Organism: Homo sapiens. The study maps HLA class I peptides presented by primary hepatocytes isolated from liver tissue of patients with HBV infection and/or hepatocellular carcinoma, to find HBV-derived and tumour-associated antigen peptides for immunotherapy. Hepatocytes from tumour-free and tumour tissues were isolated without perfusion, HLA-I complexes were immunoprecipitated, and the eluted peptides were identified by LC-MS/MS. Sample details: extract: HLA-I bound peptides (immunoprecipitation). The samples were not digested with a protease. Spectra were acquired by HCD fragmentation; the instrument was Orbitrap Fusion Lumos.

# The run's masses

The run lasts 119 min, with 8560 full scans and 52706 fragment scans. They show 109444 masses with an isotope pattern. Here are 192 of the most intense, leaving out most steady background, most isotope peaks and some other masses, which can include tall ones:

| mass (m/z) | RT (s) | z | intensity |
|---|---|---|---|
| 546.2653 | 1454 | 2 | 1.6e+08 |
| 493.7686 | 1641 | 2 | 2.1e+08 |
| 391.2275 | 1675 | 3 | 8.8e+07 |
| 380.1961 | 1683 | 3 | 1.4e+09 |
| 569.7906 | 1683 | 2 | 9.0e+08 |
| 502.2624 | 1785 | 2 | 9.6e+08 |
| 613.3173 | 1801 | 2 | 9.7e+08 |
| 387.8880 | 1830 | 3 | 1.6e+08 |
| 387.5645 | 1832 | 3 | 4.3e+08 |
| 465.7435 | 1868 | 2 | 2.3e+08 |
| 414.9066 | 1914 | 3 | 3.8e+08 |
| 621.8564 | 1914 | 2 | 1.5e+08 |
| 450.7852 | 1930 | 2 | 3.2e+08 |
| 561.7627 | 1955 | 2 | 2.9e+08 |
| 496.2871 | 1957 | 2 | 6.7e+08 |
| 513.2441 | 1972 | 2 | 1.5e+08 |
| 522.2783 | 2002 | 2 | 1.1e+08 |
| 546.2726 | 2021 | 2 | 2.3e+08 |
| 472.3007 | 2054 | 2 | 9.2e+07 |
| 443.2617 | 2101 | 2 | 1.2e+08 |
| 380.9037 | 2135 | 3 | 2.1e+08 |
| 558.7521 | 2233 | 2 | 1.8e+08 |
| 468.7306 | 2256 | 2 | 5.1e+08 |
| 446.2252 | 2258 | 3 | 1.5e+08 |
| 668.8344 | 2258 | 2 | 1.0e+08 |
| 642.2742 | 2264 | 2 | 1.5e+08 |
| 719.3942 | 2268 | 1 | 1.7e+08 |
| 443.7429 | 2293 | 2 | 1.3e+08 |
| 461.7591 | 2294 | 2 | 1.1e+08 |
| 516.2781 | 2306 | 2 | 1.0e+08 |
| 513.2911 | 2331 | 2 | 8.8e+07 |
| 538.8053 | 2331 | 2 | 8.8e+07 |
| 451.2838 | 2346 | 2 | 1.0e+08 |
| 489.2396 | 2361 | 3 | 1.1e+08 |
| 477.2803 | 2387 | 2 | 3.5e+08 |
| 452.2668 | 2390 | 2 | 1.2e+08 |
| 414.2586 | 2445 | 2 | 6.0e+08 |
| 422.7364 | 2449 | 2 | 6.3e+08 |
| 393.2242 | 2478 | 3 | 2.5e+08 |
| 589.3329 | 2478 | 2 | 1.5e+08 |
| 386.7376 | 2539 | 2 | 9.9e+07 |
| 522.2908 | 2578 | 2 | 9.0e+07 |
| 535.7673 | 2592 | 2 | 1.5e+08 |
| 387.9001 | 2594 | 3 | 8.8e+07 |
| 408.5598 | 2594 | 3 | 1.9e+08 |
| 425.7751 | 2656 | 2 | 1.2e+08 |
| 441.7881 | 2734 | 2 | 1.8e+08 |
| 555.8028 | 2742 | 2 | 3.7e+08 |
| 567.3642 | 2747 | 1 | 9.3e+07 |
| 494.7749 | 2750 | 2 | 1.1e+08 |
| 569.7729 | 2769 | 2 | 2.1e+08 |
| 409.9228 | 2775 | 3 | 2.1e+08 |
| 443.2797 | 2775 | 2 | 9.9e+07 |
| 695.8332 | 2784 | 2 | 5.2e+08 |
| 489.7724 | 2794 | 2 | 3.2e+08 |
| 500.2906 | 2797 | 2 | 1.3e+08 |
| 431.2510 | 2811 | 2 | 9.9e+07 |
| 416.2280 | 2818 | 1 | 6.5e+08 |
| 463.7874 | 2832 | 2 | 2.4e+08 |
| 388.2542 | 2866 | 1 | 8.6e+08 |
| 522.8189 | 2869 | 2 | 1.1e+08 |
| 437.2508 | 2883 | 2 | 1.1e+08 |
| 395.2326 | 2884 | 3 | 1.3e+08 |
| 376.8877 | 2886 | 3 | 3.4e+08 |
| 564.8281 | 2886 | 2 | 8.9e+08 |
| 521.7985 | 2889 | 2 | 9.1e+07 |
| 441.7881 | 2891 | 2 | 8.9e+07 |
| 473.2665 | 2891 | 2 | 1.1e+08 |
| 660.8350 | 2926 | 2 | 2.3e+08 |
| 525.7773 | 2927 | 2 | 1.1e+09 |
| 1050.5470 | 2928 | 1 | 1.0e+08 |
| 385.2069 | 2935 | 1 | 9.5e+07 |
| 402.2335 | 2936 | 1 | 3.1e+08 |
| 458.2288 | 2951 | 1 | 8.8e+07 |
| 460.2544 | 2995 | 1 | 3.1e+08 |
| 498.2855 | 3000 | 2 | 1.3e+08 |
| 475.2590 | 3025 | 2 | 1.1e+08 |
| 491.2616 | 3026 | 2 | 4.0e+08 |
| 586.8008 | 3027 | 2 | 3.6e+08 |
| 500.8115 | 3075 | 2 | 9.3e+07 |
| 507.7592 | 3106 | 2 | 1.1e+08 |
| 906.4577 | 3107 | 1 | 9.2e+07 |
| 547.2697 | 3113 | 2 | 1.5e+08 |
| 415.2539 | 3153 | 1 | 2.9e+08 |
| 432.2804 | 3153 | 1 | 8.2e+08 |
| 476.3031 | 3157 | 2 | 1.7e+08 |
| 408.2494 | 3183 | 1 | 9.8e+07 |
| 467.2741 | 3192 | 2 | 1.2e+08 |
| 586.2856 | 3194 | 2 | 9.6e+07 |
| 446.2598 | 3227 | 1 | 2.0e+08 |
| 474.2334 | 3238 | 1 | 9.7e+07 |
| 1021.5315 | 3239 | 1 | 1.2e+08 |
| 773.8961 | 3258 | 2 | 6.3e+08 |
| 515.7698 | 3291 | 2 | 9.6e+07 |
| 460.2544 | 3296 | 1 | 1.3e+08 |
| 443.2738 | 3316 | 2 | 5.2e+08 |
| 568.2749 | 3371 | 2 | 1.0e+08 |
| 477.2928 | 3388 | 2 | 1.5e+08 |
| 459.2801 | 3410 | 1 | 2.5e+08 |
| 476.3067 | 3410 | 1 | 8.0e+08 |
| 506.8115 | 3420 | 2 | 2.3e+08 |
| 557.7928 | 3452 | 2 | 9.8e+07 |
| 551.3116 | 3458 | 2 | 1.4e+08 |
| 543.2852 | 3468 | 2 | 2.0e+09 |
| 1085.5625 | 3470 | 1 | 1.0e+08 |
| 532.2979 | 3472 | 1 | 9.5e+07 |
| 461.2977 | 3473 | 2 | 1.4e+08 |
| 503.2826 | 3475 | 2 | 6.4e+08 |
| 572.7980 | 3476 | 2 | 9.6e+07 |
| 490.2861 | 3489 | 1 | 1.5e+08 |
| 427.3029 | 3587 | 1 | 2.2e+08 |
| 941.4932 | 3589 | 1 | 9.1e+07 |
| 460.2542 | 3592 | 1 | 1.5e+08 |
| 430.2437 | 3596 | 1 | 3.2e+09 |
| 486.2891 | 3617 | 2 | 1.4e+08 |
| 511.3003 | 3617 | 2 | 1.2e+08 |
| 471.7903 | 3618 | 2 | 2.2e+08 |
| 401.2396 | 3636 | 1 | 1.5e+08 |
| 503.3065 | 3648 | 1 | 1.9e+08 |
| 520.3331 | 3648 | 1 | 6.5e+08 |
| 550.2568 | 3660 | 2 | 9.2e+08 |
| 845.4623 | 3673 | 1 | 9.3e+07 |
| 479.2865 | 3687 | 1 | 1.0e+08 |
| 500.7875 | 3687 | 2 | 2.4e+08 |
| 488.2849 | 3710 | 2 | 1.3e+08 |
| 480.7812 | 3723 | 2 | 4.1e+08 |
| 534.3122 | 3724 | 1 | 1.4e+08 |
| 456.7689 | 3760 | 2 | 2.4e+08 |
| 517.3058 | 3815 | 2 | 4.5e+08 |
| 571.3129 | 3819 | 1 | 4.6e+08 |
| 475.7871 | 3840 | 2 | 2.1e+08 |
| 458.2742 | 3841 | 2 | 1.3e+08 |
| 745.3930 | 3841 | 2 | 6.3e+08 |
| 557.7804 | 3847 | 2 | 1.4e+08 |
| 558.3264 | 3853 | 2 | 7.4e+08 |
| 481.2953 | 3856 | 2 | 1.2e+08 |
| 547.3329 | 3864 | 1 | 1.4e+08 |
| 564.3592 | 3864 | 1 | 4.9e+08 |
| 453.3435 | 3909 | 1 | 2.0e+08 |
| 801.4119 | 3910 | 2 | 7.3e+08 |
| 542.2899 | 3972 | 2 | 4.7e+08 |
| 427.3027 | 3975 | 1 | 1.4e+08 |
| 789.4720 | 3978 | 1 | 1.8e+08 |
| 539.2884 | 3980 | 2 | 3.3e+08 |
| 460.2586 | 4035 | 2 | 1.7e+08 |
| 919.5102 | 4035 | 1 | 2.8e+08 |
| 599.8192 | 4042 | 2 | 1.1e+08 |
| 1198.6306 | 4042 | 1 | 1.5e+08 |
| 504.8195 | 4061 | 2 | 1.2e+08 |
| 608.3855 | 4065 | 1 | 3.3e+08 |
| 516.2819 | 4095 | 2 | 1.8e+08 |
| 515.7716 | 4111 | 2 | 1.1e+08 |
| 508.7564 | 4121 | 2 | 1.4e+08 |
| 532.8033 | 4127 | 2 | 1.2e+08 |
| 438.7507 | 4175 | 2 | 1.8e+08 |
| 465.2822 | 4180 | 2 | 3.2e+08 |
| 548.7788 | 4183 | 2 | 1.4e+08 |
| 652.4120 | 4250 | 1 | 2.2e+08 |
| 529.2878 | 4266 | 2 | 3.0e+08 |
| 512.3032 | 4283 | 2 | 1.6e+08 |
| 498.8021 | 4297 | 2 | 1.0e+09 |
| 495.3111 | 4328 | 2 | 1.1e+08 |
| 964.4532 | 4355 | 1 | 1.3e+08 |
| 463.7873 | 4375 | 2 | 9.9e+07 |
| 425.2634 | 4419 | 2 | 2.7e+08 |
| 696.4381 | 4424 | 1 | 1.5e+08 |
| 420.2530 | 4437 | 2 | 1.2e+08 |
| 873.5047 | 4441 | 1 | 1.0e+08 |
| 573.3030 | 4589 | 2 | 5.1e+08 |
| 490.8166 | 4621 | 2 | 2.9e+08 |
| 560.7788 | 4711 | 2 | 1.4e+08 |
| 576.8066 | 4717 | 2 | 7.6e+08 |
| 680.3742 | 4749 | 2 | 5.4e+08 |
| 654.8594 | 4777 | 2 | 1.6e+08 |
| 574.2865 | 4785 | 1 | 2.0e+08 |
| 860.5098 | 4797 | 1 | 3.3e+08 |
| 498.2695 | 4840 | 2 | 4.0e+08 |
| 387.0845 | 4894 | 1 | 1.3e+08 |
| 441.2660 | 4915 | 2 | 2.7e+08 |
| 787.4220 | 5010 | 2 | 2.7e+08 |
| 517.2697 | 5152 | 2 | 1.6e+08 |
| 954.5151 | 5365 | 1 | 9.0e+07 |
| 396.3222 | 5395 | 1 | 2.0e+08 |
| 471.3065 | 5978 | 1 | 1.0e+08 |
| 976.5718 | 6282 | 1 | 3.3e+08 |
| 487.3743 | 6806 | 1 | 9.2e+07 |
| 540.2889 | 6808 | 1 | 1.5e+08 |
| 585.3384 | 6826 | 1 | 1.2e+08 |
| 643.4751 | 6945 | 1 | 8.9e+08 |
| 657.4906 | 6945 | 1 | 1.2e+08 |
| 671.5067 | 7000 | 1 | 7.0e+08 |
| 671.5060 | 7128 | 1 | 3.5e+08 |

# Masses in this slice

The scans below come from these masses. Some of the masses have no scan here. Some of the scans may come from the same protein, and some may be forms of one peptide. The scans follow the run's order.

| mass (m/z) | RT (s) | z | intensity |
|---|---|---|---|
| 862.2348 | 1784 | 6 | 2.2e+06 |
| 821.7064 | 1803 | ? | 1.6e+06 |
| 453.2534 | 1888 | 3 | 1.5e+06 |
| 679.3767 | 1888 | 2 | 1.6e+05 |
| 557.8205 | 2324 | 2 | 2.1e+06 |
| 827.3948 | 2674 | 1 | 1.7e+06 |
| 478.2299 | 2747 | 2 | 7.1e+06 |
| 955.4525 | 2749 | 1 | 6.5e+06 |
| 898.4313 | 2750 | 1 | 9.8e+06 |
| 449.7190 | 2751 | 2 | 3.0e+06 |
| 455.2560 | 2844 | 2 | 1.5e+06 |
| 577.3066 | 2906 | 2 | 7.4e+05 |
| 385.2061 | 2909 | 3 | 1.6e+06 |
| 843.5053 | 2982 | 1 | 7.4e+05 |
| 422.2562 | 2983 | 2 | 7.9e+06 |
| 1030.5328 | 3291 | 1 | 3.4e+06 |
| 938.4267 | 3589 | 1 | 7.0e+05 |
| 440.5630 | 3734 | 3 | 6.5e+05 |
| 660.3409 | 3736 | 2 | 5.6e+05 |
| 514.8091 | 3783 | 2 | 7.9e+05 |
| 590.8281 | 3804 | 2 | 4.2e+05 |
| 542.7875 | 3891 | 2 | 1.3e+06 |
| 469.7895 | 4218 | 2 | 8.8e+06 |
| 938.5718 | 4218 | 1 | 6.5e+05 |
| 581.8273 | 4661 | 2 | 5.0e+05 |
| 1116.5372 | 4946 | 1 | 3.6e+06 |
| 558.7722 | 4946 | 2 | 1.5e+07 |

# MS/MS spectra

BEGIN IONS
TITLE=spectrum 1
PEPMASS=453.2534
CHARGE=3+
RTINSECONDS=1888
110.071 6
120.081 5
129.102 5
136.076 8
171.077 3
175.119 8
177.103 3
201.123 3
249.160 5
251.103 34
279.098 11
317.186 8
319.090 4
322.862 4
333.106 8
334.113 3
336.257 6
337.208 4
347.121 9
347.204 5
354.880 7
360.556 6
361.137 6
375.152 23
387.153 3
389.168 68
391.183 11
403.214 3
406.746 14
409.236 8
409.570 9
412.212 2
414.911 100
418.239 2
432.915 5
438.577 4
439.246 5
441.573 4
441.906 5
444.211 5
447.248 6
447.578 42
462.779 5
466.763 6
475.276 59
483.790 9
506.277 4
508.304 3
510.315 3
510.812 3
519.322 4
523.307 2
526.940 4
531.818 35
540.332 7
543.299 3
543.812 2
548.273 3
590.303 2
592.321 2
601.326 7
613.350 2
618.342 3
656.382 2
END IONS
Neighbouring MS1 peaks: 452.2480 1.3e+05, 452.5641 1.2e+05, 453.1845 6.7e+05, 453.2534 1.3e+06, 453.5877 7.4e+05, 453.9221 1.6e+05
Leading candidate: DYIHRIGRTAR (confidence 99%)
Protein: Probable ATP-dependent RNA helicase DDX5 (DDX5, P17844)
Marked peaks: {"y1": 175.119, "y3": 347.204, "y6++": 337.208, "y8++": 483.790, "y8+++": 322.862, "y9++": 540.332, "y9+++": 360.556, "y10+++": 414.911, "b2": 279.098, "b8++": 506.277, "b10++": 592.321, "y5-NH3": 543.299, "y6-NH3": 656.382, "y7-NH3++": 406.746, "y8-NH3++": 475.276, "y9-NH3++": 531.818, "y10-NH3++": 613.350, "a2": 251.103, "p-H2O+++": 447.248, "p-NH3+++": 447.578, "H immonium": 110.071, "Y immonium": 136.076}

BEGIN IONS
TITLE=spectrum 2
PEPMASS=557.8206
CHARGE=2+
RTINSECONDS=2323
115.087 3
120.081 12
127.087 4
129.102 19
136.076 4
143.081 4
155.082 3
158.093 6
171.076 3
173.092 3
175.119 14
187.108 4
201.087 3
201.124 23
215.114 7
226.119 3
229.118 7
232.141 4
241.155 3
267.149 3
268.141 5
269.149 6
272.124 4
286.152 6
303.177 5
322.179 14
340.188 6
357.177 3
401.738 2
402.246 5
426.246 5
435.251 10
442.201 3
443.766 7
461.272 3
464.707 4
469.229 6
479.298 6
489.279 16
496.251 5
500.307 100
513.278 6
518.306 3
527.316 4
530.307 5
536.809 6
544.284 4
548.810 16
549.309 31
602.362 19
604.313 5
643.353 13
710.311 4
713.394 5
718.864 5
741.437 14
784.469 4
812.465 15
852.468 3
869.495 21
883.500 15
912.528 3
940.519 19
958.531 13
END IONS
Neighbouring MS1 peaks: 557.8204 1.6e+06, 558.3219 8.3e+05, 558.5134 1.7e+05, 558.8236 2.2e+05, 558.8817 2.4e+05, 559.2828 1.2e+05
Leading candidate: DIQRISVAGR (confidence 99%)
Protein: Plexin-B2 (PLXNB2, O15031)
Marked peaks: {"y1": 175.119, "y2": 232.141, "y3": 303.177, "y4": 402.246, "y5": 489.279, "y6": 602.362, "y8++": 443.766, "y9++": 500.307, "b2": 229.118, "b3": 357.177, "b4": 513.278, "b6": 713.394, "b7": 812.465, "b8": 883.500, "b9": 940.519, "y1-NH3": 158.093, "y2-NH3": 215.114, "y3-NH3": 286.152, "y7-NH3": 741.437, "y8-NH3": 869.495, "y8-NH3++": 435.251, "b4-NH3": 496.251, "a2": 201.124, "a7": 784.469, "a9": 912.528, "p-H2O++": 548.810, "p-NH3++": 549.309, "SV internal": 187.108}

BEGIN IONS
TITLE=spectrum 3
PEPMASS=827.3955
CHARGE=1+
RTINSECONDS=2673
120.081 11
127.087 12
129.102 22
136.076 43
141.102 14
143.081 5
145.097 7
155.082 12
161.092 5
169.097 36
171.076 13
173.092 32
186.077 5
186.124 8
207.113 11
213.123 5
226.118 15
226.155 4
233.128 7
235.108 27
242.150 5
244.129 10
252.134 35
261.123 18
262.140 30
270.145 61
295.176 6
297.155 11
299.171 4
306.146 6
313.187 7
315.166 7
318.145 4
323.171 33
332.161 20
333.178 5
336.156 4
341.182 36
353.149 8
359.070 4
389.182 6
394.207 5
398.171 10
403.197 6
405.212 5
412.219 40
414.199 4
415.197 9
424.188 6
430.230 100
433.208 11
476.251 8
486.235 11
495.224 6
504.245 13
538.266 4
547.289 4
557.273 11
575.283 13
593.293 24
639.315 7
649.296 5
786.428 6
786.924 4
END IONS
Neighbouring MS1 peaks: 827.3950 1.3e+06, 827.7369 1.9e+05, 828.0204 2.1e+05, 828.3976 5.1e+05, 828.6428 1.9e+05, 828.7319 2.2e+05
Leading candidate: YAYPATAA (confidence 99%)
Protein: Probable ATP-dependent RNA helicase DDX5 (DDX5, P17844)
Marked peaks: {"y2": 161.092, "y3": 262.140, "y4": 333.178, "y5": 430.230, "y6": 593.293, "b2": 235.108, "b3": 398.171, "b4": 495.224, "y2-H2O": 143.081, "y3-H2O": 244.129, "y4-H2O": 315.166, "y5-H2O": 412.219, "y6-H2O": 575.283, "b6-H2O": 649.296, "a2": 207.113, "PAT-H2O internal": 252.134, "PAT internal": 270.145, "AYP internal": 332.161, "PATA internal": 341.182, "AYPA internal": 403.197, "YPAT internal": 433.208, "Y immonium": 136.076}

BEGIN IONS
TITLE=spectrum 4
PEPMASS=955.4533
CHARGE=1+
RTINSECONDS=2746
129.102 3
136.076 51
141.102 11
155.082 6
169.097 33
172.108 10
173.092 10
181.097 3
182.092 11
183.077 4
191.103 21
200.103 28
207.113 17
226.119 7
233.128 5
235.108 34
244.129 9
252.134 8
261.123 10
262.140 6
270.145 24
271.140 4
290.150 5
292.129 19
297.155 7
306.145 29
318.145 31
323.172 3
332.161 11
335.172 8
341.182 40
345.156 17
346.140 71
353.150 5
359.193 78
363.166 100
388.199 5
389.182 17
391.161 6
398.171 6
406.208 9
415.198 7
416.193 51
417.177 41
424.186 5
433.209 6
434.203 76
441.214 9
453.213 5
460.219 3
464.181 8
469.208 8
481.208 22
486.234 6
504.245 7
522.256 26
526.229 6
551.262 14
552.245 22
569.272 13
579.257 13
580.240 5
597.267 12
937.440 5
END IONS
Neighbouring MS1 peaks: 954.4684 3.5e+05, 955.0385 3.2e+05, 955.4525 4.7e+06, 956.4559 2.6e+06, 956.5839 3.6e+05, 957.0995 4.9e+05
Leading candidate: QAYAYPATA (confidence 99%)
Protein: Probable ATP-dependent RNA helicase DDX5 (DDX5, P17844)
Marked peaks: {"y2": 191.103, "y3": 262.140, "y4": 359.193, "y5": 522.256, "b2": 200.103, "b3": 363.166, "b4": 434.203, "b5": 597.267, "y2-H2O": 173.092, "y3-H2O": 244.129, "y4-H2O": 341.182, "y5-H2O": 504.245, "b4-H2O": 416.193, "b4-NH3": 417.177, "b5-H2O": 579.257, "b5-NH3": 580.240, "a2": 172.108, "a3": 335.172, "a4": 406.208, "a5": 569.272, "p-H2O": 937.440, "PA-CO internal": 141.102, "PA internal": 169.097, "AY-CO internal": 207.113, "YP-CO internal": 233.128, "AY internal": 235.108, "PAT-H2O internal": 252.134, "YP internal": 261.123, "PAT internal": 270.145, "AYA internal": 306.145, "AYP internal": 332.161, "YAY internal": 398.171, "YPAT internal": 433.209, "AYAY internal": 469.208, "Y immonium": 136.076}

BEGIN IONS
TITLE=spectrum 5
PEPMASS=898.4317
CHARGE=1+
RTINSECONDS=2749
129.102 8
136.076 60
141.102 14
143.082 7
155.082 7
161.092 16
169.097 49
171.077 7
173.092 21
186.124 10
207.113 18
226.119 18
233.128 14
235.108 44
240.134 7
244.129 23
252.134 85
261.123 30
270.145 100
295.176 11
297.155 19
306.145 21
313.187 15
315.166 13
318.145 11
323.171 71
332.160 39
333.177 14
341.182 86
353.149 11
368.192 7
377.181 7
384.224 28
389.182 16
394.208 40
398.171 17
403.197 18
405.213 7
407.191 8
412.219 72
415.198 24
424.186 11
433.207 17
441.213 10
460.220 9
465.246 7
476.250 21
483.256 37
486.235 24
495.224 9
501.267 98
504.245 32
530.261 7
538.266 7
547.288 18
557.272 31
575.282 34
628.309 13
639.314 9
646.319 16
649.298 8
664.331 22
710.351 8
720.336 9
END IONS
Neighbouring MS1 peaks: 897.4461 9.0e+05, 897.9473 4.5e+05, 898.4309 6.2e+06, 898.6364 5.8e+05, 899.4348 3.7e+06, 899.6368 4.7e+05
Compared with scan 3, the neutral mass is about 71.04 Da heavier. The peaks in common include scan 3's b2, b3, b4 and y2. Moved by the same mass: scan 3's y3 to 333.177 (y4 here), y5 to 501.267 (y6 here), y6 to 664.331 (y7 here).
Leading candidate: YAYPATAAA (confidence 99%)
Protein: Probable ATP-dependent RNA helicase DDX5 (DDX5, P17844)
Marked peaks: {"y2": 161.092, "y4": 333.177, "y6": 501.267, "y7": 664.331, "b2": 235.108, "b3": 398.171, "b4": 495.224, "y2-H2O": 143.082, "y4-H2O": 315.166, "y6-H2O": 483.256, "y7-H2O": 646.319, "b6-H2O": 649.298, "b7-H2O": 720.336, "a2": 207.113, "ATA-H2O internal": 226.119, "ATA internal": 244.129, "PAT-H2O internal": 252.134, "PAT internal": 270.145, "AYP internal": 332.160, "PATA internal": 341.182, "AYPA internal": 403.197, "PATAA internal": 412.219, "YPAT internal": 433.207, "Y immonium": 136.076}

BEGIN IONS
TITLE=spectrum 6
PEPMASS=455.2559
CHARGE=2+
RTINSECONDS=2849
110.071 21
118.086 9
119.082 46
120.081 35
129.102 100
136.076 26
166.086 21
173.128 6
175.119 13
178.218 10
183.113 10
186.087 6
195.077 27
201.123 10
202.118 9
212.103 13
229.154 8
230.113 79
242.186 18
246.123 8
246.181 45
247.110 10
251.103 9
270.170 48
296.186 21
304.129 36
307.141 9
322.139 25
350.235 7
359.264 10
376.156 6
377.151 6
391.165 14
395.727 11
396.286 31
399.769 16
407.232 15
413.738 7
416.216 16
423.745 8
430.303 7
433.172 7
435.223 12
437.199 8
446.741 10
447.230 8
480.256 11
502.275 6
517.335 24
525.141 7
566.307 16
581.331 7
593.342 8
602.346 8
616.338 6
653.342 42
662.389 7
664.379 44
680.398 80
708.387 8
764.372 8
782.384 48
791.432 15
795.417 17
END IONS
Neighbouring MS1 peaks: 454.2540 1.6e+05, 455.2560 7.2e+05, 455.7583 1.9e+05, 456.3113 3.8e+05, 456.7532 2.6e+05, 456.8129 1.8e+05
Leading candidate: TQYSALKV (confidence 99%)
Protein: Cerebellar degeneration-related protein 2 (CDR2, Q01850)
Marked peaks: {"y1": 118.086, "y2": 246.181, "y3": 359.264, "y4": 430.303, "y5": 517.335, "y6": 680.398, "b2": 230.113, "y2-NH3": 229.154, "y6-H2O": 662.389, "y7-NH3": 791.432, "y7-H2O++": 395.727, "b2-H2O": 212.103, "a2": 202.118, "p-NH3++": 446.741, "YSA-H2O internal": 304.129, "YSA internal": 322.139, "YSAL internal": 435.223, "Y immonium": 136.076}

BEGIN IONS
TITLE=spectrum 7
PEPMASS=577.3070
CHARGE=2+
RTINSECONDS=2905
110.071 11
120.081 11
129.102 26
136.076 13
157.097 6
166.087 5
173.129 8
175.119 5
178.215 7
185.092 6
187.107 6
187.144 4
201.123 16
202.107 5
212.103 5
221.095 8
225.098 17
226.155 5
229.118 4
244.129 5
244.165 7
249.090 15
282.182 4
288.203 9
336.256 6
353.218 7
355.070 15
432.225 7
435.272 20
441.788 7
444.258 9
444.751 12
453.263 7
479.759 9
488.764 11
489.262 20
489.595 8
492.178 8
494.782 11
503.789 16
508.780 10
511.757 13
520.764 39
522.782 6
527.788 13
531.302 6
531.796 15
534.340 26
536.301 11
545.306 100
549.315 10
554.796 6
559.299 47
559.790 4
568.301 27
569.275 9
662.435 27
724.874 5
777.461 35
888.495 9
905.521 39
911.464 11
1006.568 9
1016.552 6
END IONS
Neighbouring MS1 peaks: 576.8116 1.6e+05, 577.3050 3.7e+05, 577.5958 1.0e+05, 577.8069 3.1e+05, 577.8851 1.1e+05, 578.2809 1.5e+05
Leading candidate: M(ox)TQDKVFRL (confidence 99%)
Protein: Plexin-B2 (PLXNB2, O15031)
Marked peaks: {"y2": 288.203, "y3": 435.272, "y4": 534.340, "y5": 662.435, "y6": 777.461, "y7": 905.521, "y7++": 453.263, "y8": 1006.568, "y8++": 503.789, "b2": 249.090, "b4": 492.178, "b8++": 511.757, "y7-NH3": 888.495, "y7-H2O++": 444.258, "y7-NH3++": 444.751, "y8-H2O++": 494.782, "b2-CH4SO": 185.092, "a2": 221.095, "p-CH4SO++": 545.306, "p-H2O++": 568.301, "F immonium": 120.081}

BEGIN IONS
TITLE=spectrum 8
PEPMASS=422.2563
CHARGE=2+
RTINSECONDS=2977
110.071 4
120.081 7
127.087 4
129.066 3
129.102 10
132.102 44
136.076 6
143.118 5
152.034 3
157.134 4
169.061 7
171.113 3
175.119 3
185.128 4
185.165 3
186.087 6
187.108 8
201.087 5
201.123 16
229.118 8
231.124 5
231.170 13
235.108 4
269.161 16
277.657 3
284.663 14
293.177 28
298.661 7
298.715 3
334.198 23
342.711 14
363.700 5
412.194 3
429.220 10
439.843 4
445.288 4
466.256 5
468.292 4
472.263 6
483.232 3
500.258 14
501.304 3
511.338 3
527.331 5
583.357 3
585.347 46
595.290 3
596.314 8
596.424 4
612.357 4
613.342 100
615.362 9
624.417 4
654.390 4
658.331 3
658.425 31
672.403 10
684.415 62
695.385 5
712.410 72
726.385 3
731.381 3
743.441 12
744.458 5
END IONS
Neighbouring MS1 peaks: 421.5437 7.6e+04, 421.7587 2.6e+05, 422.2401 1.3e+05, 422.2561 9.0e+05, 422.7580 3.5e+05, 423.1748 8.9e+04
Leading candidate: GQSRALVI (confidence 90%)
Protein: FYVE, RhoGEF and PH domain-containing protein 5 (FGD5, Q6ZNL6)
Marked peaks: {"y1": 132.102, "y2": 231.170, "y6": 658.425, "b2": 186.087, "b4": 429.220, "b5": 500.258, "b6": 613.342, "b7": 712.410, "b2-NH3": 169.061, "b4-NH3": 412.194, "b5-NH3": 483.232, "b6-NH3": 596.314, "b6-NH3++": 298.661, "b7-NH3": 695.385, "a5": 472.263, "a6": 585.347, "a7": 684.415, "AL-CO internal": 157.134, "AL internal": 185.128}

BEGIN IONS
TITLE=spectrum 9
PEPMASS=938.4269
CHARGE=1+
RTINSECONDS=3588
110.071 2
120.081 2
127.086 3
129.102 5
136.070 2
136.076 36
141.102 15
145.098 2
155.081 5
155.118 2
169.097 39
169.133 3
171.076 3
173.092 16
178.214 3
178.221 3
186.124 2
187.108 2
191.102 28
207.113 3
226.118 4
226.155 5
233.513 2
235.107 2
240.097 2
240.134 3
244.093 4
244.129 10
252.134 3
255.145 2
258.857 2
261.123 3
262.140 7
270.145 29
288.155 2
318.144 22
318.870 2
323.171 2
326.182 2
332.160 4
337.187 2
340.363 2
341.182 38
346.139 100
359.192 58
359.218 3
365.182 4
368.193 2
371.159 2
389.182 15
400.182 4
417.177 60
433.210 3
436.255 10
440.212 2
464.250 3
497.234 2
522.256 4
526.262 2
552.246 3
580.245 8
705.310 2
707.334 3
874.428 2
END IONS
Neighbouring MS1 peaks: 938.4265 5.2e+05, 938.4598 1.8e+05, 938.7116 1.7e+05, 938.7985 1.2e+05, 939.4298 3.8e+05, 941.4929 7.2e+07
Relative to scan 4, this peptide measures about 17.03 Da lighter. The peaks in common include scan 4's y2, y3, y4 and y5. Shifted by that mass: that scan's b3 to 346.139, b4 to 417.177, b5 to 580.245.
Leading candidate: (pyro)-QAYAYPATA (confidence 99%)
Protein: Probable ATP-dependent RNA helicase DDX5 (DDX5, P17844)
Marked peaks: {"y2": 191.102, "y3": 262.140, "y4": 359.192, "y5": 522.256, "b3": 346.139, "b4": 417.177, "b5": 580.245, "y2-H2O": 173.092, "y3-H2O": 244.129, "y4-H2O": 341.182, "a2": 155.081, "a3": 318.144, "a4": 389.182, "a5": 552.246, "PA-CO internal": 141.102, "PA internal": 169.097, "AY-CO internal": 207.113, "AY internal": 235.107, "PAT-H2O internal": 252.134, "YP internal": 261.123, "PAT internal": 270.145, "AYP internal": 332.160, "YPAT internal": 433.210, "Y immonium": 136.076}

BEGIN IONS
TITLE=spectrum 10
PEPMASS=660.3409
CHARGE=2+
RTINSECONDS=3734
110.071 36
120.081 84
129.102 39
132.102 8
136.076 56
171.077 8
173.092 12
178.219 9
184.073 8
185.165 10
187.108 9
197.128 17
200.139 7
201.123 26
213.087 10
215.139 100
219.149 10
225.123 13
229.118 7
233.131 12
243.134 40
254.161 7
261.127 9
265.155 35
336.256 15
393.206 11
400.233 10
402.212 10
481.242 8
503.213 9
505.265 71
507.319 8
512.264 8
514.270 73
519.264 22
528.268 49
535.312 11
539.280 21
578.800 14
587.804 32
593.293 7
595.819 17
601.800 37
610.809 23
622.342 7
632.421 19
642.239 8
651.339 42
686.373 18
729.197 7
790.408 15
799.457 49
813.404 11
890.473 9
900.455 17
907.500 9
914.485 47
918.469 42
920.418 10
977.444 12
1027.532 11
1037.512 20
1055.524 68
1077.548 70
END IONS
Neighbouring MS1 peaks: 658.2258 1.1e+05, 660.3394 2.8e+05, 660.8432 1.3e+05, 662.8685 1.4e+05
Leading candidate: ELYDLRQHFV (confidence 99%)
Protein: Cerebellar degeneration-related protein 2 (CDR2, Q01850)
Marked peaks: {"y2": 265.155, "y3": 402.212, "y5": 686.373, "y6": 799.457, "y6++": 400.233, "y7": 914.485, "y8": 1077.548, "y8++": 539.280, "y9++": 595.819, "b2": 243.134, "b6": 790.408, "b7": 918.469, "b8": 1055.524, "b8++": 528.268, "b9++": 601.800, "y4-H2O": 512.264, "b2-H2O": 225.123, "b4-H2O": 503.213, "b7-H2O": 900.455, "b8-H2O": 1037.512, "b8-H2O++": 519.264, "b9-NH3++": 593.293, "a2": 215.139, "a7": 890.473, "a8": 1027.532, "p-H2O++": 651.339, "DL-CO internal": 201.123, "DL internal": 229.118, "LYDL internal": 505.265, "LRQH internal": 535.312, "H immonium": 110.071, "F immonium": 120.081, "Y immonium": 136.076}

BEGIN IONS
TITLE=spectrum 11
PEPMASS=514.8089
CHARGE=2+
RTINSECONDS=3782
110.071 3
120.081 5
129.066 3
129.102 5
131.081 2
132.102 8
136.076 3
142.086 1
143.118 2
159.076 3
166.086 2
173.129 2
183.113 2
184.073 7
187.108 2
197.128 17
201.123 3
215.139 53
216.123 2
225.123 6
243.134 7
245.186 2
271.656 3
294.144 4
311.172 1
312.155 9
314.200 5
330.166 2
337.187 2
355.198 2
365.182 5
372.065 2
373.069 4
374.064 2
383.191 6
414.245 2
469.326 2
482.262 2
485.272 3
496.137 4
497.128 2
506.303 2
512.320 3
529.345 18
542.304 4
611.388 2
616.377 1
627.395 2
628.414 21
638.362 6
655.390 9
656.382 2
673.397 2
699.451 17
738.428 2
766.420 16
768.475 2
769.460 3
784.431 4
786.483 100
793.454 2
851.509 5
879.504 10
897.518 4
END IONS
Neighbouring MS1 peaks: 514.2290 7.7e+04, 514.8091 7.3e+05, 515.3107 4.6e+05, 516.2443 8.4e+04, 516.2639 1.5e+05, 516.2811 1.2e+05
Leading candidate: EISAVRQLI (confidence 99%)
Protein: Nucleolar protein 4-like (NOL4L, Q96MY1)
Marked peaks: {"y1": 132.102, "y2": 245.186, "y4": 529.345, "y5": 628.414, "y6": 699.451, "y7": 786.483, "b2": 243.134, "b3": 330.166, "b7": 784.431, "b8": 897.518, "y4-NH3": 512.320, "y5-NH3": 611.388, "y7-H2O": 768.475, "y7-NH3": 769.460, "b2-H2O": 225.123, "b3-H2O": 312.155, "b4-H2O": 383.191, "b5-H2O": 482.262, "b6-H2O": 638.362, "b7-H2O": 766.420, "b8-H2O": 879.504, "a2": 215.139, "SA-CO internal": 131.081, "SA internal": 159.076, "IS-CO internal": 173.129, "IS-H2O internal": 183.113, "IS internal": 201.123, "SAVR internal": 414.245}

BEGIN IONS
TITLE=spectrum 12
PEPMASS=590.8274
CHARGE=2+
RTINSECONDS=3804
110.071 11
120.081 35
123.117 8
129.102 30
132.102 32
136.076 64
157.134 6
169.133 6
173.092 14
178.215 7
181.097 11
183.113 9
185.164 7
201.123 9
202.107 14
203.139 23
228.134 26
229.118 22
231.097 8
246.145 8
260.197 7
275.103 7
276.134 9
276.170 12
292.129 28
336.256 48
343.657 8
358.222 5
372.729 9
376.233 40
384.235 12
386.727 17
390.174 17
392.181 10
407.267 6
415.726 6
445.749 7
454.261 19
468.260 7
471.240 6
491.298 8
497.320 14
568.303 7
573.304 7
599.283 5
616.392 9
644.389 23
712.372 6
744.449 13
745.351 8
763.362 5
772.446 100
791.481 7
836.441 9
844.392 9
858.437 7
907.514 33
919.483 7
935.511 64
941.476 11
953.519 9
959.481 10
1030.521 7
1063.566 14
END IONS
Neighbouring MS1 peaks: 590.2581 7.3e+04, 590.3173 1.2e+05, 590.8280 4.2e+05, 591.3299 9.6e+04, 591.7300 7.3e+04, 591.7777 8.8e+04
Leading candidate: VQRLFQYQV (confidence 99%)
Protein: FYVE, RhoGEF and PH domain-containing protein 5 (FGD5, Q6ZNL6)
Marked peaks: {"y2": 246.145, "y7": 953.519, "b2": 228.134, "b3": 384.235, "b4": 497.320, "b5": 644.389, "b6": 772.446, "b6++": 386.727, "b7": 935.511, "b7++": 468.260, "b8": 1063.566, "y2-NH3": 229.118, "y3-NH3": 392.181, "a5": 616.392, "a6": 744.449, "a7": 907.514, "FQ internal": 276.134, "QY internal": 292.129, "F immonium": 120.081, "Y immonium": 136.076}

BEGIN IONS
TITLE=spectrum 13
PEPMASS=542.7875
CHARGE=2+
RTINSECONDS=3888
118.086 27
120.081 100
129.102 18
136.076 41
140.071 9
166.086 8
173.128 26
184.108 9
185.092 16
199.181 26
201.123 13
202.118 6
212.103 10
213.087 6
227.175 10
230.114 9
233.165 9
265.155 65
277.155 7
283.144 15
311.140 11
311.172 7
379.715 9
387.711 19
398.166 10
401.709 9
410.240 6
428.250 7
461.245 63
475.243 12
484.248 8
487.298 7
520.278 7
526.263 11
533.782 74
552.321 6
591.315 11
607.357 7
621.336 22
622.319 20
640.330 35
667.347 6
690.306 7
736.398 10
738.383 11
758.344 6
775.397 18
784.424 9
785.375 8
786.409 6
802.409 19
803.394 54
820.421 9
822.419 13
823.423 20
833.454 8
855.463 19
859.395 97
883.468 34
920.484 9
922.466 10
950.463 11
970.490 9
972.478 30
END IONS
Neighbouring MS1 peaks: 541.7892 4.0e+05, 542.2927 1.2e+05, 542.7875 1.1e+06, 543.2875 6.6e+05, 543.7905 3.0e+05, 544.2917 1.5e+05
Leading candidate: QTADKLYFV (confidence 99%)
Protein: Serine/threonine-protein kinase Sgk1 (SGK1, O00141)
Marked peaks: {"y1": 118.086, "y2": 265.155, "y6": 784.424, "y7": 855.463, "b2": 230.114, "b7": 820.421, "b8++": 484.248, "b2-H2O": 212.103, "b2-NH3": 213.087, "b3-H2O": 283.144, "b4-H2O": 398.166, "b5-H2O": 526.263, "b6-NH3": 640.330, "b7-H2O": 802.409, "b7-NH3": 803.394, "b7-H2O++": 401.709, "b8-NH3": 950.463, "b8-H2O++": 475.243, "a2": 202.118, "p-H2O++": 533.782, "LY internal": 277.155, "YF internal": 311.140, "ADKL internal": 428.250, "DKLY internal": 520.278, "KLYF internal": 552.321, "F immonium": 120.081, "Y immonium": 136.076}
Probable co-eluting peptide: ILTERGYSF (2+), giving y1 166.086, b2 227.175, y6 758.344, b7 833.454, y7 859.395, b8 920.484, y8 972.478

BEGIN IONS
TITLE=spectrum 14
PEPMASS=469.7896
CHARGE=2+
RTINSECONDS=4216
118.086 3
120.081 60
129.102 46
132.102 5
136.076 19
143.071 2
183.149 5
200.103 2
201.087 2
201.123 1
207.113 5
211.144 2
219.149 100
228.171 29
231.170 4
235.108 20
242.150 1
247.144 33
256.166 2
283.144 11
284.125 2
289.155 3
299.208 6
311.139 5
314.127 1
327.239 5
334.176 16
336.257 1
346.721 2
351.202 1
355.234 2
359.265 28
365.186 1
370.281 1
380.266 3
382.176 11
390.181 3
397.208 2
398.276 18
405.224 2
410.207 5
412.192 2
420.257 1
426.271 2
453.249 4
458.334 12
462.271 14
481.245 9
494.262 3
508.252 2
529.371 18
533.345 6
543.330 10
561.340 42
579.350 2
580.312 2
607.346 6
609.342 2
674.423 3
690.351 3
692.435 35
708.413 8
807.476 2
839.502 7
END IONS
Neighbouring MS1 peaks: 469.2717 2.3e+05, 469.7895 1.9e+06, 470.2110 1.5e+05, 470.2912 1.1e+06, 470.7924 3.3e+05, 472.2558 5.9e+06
Leading candidate: VFYAVKVL (confidence 99%)
Protein: Serine/threonine-protein kinase Sgk1 (SGK1, O00141)
Marked peaks: {"y1": 132.102, "y2": 231.170, "y3": 359.265, "y4": 458.334, "y5": 529.371, "y6": 692.435, "y6++": 346.721, "y7": 839.502, "y7++": 420.257, "b2": 247.144, "b3": 410.207, "b4": 481.245, "b5": 580.312, "b6": 708.413, "b7": 807.476, "a2": 219.149, "a4": 453.249, "YA-CO internal": 207.113, "VK internal": 228.171, "YA internal": 235.108, "FY-CO internal": 283.144, "AVK internal": 299.208, "FY internal": 311.139, "VKV internal": 327.239, "YAV internal": 334.176, "FYA internal": 382.176, "AVKV internal": 398.276, "YAVK internal": 462.271, "F immonium": 120.081, "Y immonium": 136.076}

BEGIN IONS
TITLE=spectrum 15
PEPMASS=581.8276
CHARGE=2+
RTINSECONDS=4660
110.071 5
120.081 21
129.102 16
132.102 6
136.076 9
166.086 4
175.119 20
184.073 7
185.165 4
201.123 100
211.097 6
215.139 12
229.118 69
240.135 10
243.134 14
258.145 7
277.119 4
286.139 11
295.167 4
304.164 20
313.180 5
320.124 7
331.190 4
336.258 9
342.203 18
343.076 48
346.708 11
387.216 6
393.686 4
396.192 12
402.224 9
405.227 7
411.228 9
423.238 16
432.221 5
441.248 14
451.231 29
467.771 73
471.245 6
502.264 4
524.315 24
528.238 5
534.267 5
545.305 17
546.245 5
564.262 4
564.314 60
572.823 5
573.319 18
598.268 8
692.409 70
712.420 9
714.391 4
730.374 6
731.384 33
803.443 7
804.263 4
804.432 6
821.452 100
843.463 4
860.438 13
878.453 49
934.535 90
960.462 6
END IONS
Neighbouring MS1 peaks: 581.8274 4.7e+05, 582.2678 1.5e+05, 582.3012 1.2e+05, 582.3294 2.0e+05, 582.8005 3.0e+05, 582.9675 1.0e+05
Leading candidate: DILEKLFER (confidence 99%)
Protein: Protein kinase C delta type (PRKCD, Q05655)
Marked peaks: {"y1": 175.119, "y2": 304.164, "y3": 451.231, "y4": 564.314, "y5": 692.409, "y5++": 346.708, "y6": 821.452, "y6++": 411.228, "y7": 934.535, "y7++": 467.771, "y8++": 524.315, "b2": 229.118, "b3": 342.203, "b4": 471.245, "b6": 712.420, "y6-H2O": 803.443, "y6-NH3": 804.432, "y6-H2O++": 402.224, "a2": 201.123, "p-H2O++": 572.823, "p-NH3++": 573.319, "LE-CO internal": 215.139, "EK-H2O internal": 240.135, "LE internal": 243.134, "EK internal": 258.145, "FE internal": 277.119, "F immonium": 120.081}

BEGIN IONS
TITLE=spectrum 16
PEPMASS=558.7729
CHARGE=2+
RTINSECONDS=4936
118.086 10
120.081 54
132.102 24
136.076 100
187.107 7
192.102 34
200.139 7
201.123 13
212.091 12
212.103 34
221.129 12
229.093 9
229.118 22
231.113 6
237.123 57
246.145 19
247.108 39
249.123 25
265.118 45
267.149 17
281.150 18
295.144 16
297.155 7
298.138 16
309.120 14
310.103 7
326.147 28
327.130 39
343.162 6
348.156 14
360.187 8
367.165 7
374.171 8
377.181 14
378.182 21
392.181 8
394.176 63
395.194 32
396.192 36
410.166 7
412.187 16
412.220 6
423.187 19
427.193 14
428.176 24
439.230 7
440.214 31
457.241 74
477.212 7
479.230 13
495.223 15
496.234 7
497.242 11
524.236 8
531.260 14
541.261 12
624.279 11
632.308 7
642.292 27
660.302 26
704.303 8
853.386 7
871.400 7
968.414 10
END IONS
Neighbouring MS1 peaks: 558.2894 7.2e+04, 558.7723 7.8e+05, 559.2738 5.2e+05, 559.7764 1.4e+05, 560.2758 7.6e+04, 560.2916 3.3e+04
Leading candidate: YTFFTPNNI (confidence 99%)
Protein: Probable ATP-dependent RNA helicase DDX5 (DDX5, P17844)
Marked peaks: {"y1": 132.102, "y2": 246.145, "y3": 360.187, "y4": 457.241, "b2": 265.118, "b3": 412.187, "b5": 660.302, "b7": 871.400, "y2-NH3": 229.118, "y3-NH3": 343.162, "y4-H2O": 439.230, "y4-NH3": 440.214, "y5-NH3": 541.261, "b2-H2O": 247.108, "b3-H2O": 394.176, "b5-H2O": 642.292, "b7-H2O": 853.386, "b8-NH3": 968.414, "a2": 237.123, "a5": 632.308, "PN internal": 212.103, "TF-CO internal": 221.129, "NN internal": 229.093, "TF-H2O internal": 231.113, "TF internal": 249.123, "FF-CO internal": 267.149, "FF internal": 295.144, "PNN internal": 326.147, "TFF-H2O internal": 378.182, "TFF internal": 396.192, "TPNN internal": 427.193, "TFFT internal": 497.242, "F immonium": 120.081, "Y immonium": 136.076}

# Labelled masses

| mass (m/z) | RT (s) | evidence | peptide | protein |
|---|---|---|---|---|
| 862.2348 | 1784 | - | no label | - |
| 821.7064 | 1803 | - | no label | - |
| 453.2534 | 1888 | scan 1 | DYIHRIGRTAR | DDX5 |
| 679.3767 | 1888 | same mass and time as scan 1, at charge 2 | DYIHRIGRTAR | DDX5 |
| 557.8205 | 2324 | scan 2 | DIQRISVAGR | PLXNB2 |
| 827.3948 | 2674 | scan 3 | YAYPATAA | DDX5 |
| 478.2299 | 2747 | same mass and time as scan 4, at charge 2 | QAYAYPATA | DDX5 |
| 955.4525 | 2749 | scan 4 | QAYAYPATA | DDX5 |
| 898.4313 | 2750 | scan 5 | YAYPATAAA | DDX5 |
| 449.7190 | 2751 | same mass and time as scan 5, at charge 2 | YAYPATAAA | DDX5 |
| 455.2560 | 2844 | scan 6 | TQYSALKV | CDR2 |
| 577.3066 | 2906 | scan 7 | M(ox)TQDKVFRL | PLXNB2 |
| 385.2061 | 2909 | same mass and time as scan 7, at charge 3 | M(ox)TQDKVFRL | PLXNB2 |
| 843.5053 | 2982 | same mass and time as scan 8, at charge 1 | GQSRALVI | FGD5 |
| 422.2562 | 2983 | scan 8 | GQSRALVI | FGD5 |
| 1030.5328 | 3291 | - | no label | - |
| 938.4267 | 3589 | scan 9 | (pyro)-QAYAYPATA | DDX5 |
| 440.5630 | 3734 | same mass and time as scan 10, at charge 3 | ELYDLRQHFV | CDR2 |
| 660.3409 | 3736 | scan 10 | ELYDLRQHFV | CDR2 |
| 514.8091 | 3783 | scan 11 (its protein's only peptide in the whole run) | EISAVRQLI | NOL4L (rests on one peptide) |
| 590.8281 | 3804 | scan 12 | VQRLFQYQV | FGD5 |
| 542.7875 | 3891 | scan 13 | QTADKLYFV | SGK1 |
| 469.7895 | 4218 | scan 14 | VFYAVKVL | SGK1 |
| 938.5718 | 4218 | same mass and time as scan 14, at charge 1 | VFYAVKVL | SGK1 |
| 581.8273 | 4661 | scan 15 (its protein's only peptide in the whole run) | DILEKLFER | PRKCD (rests on one peptide) |
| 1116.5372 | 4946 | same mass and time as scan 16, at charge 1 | YTFFTPNNI | DDX5 |
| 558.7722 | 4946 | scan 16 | YTFFTPNNI | DDX5 |

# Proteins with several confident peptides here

- Scans 1, 3, 4, 5, 9 and 16: 5 peptides of Probable ATP-dependent RNA helicase DDX5 (DDX5, P17844). These scans cover residues 424-434, 442-450 and 591-601 of its 614 residues.
- Scans 2 and 7: 2 peptides of Plexin-B2 (PLXNB2, O15031). These scans cover residues 456-464 and 834-843 of its 1838 residues.
- Scans 6 and 10: 2 peptides of Cerebellar degeneration-related protein 2 (CDR2, Q01850). These scans cover residues 163-172 and 351-358 of its 454 residues.
- Scans 8 and 12: 2 peptides of FYVE, RhoGEF and PH domain-containing protein 5 (FGD5, Q6ZNL6). These scans cover residues 889-896 and 1040-1048 of its 1462 residues.
- Scans 13 and 14: 2 peptides of Serine/threonine-protein kinase Sgk1 (SGK1, O00141). These scans cover residues 122-129 and 167-175 of its 431 residues.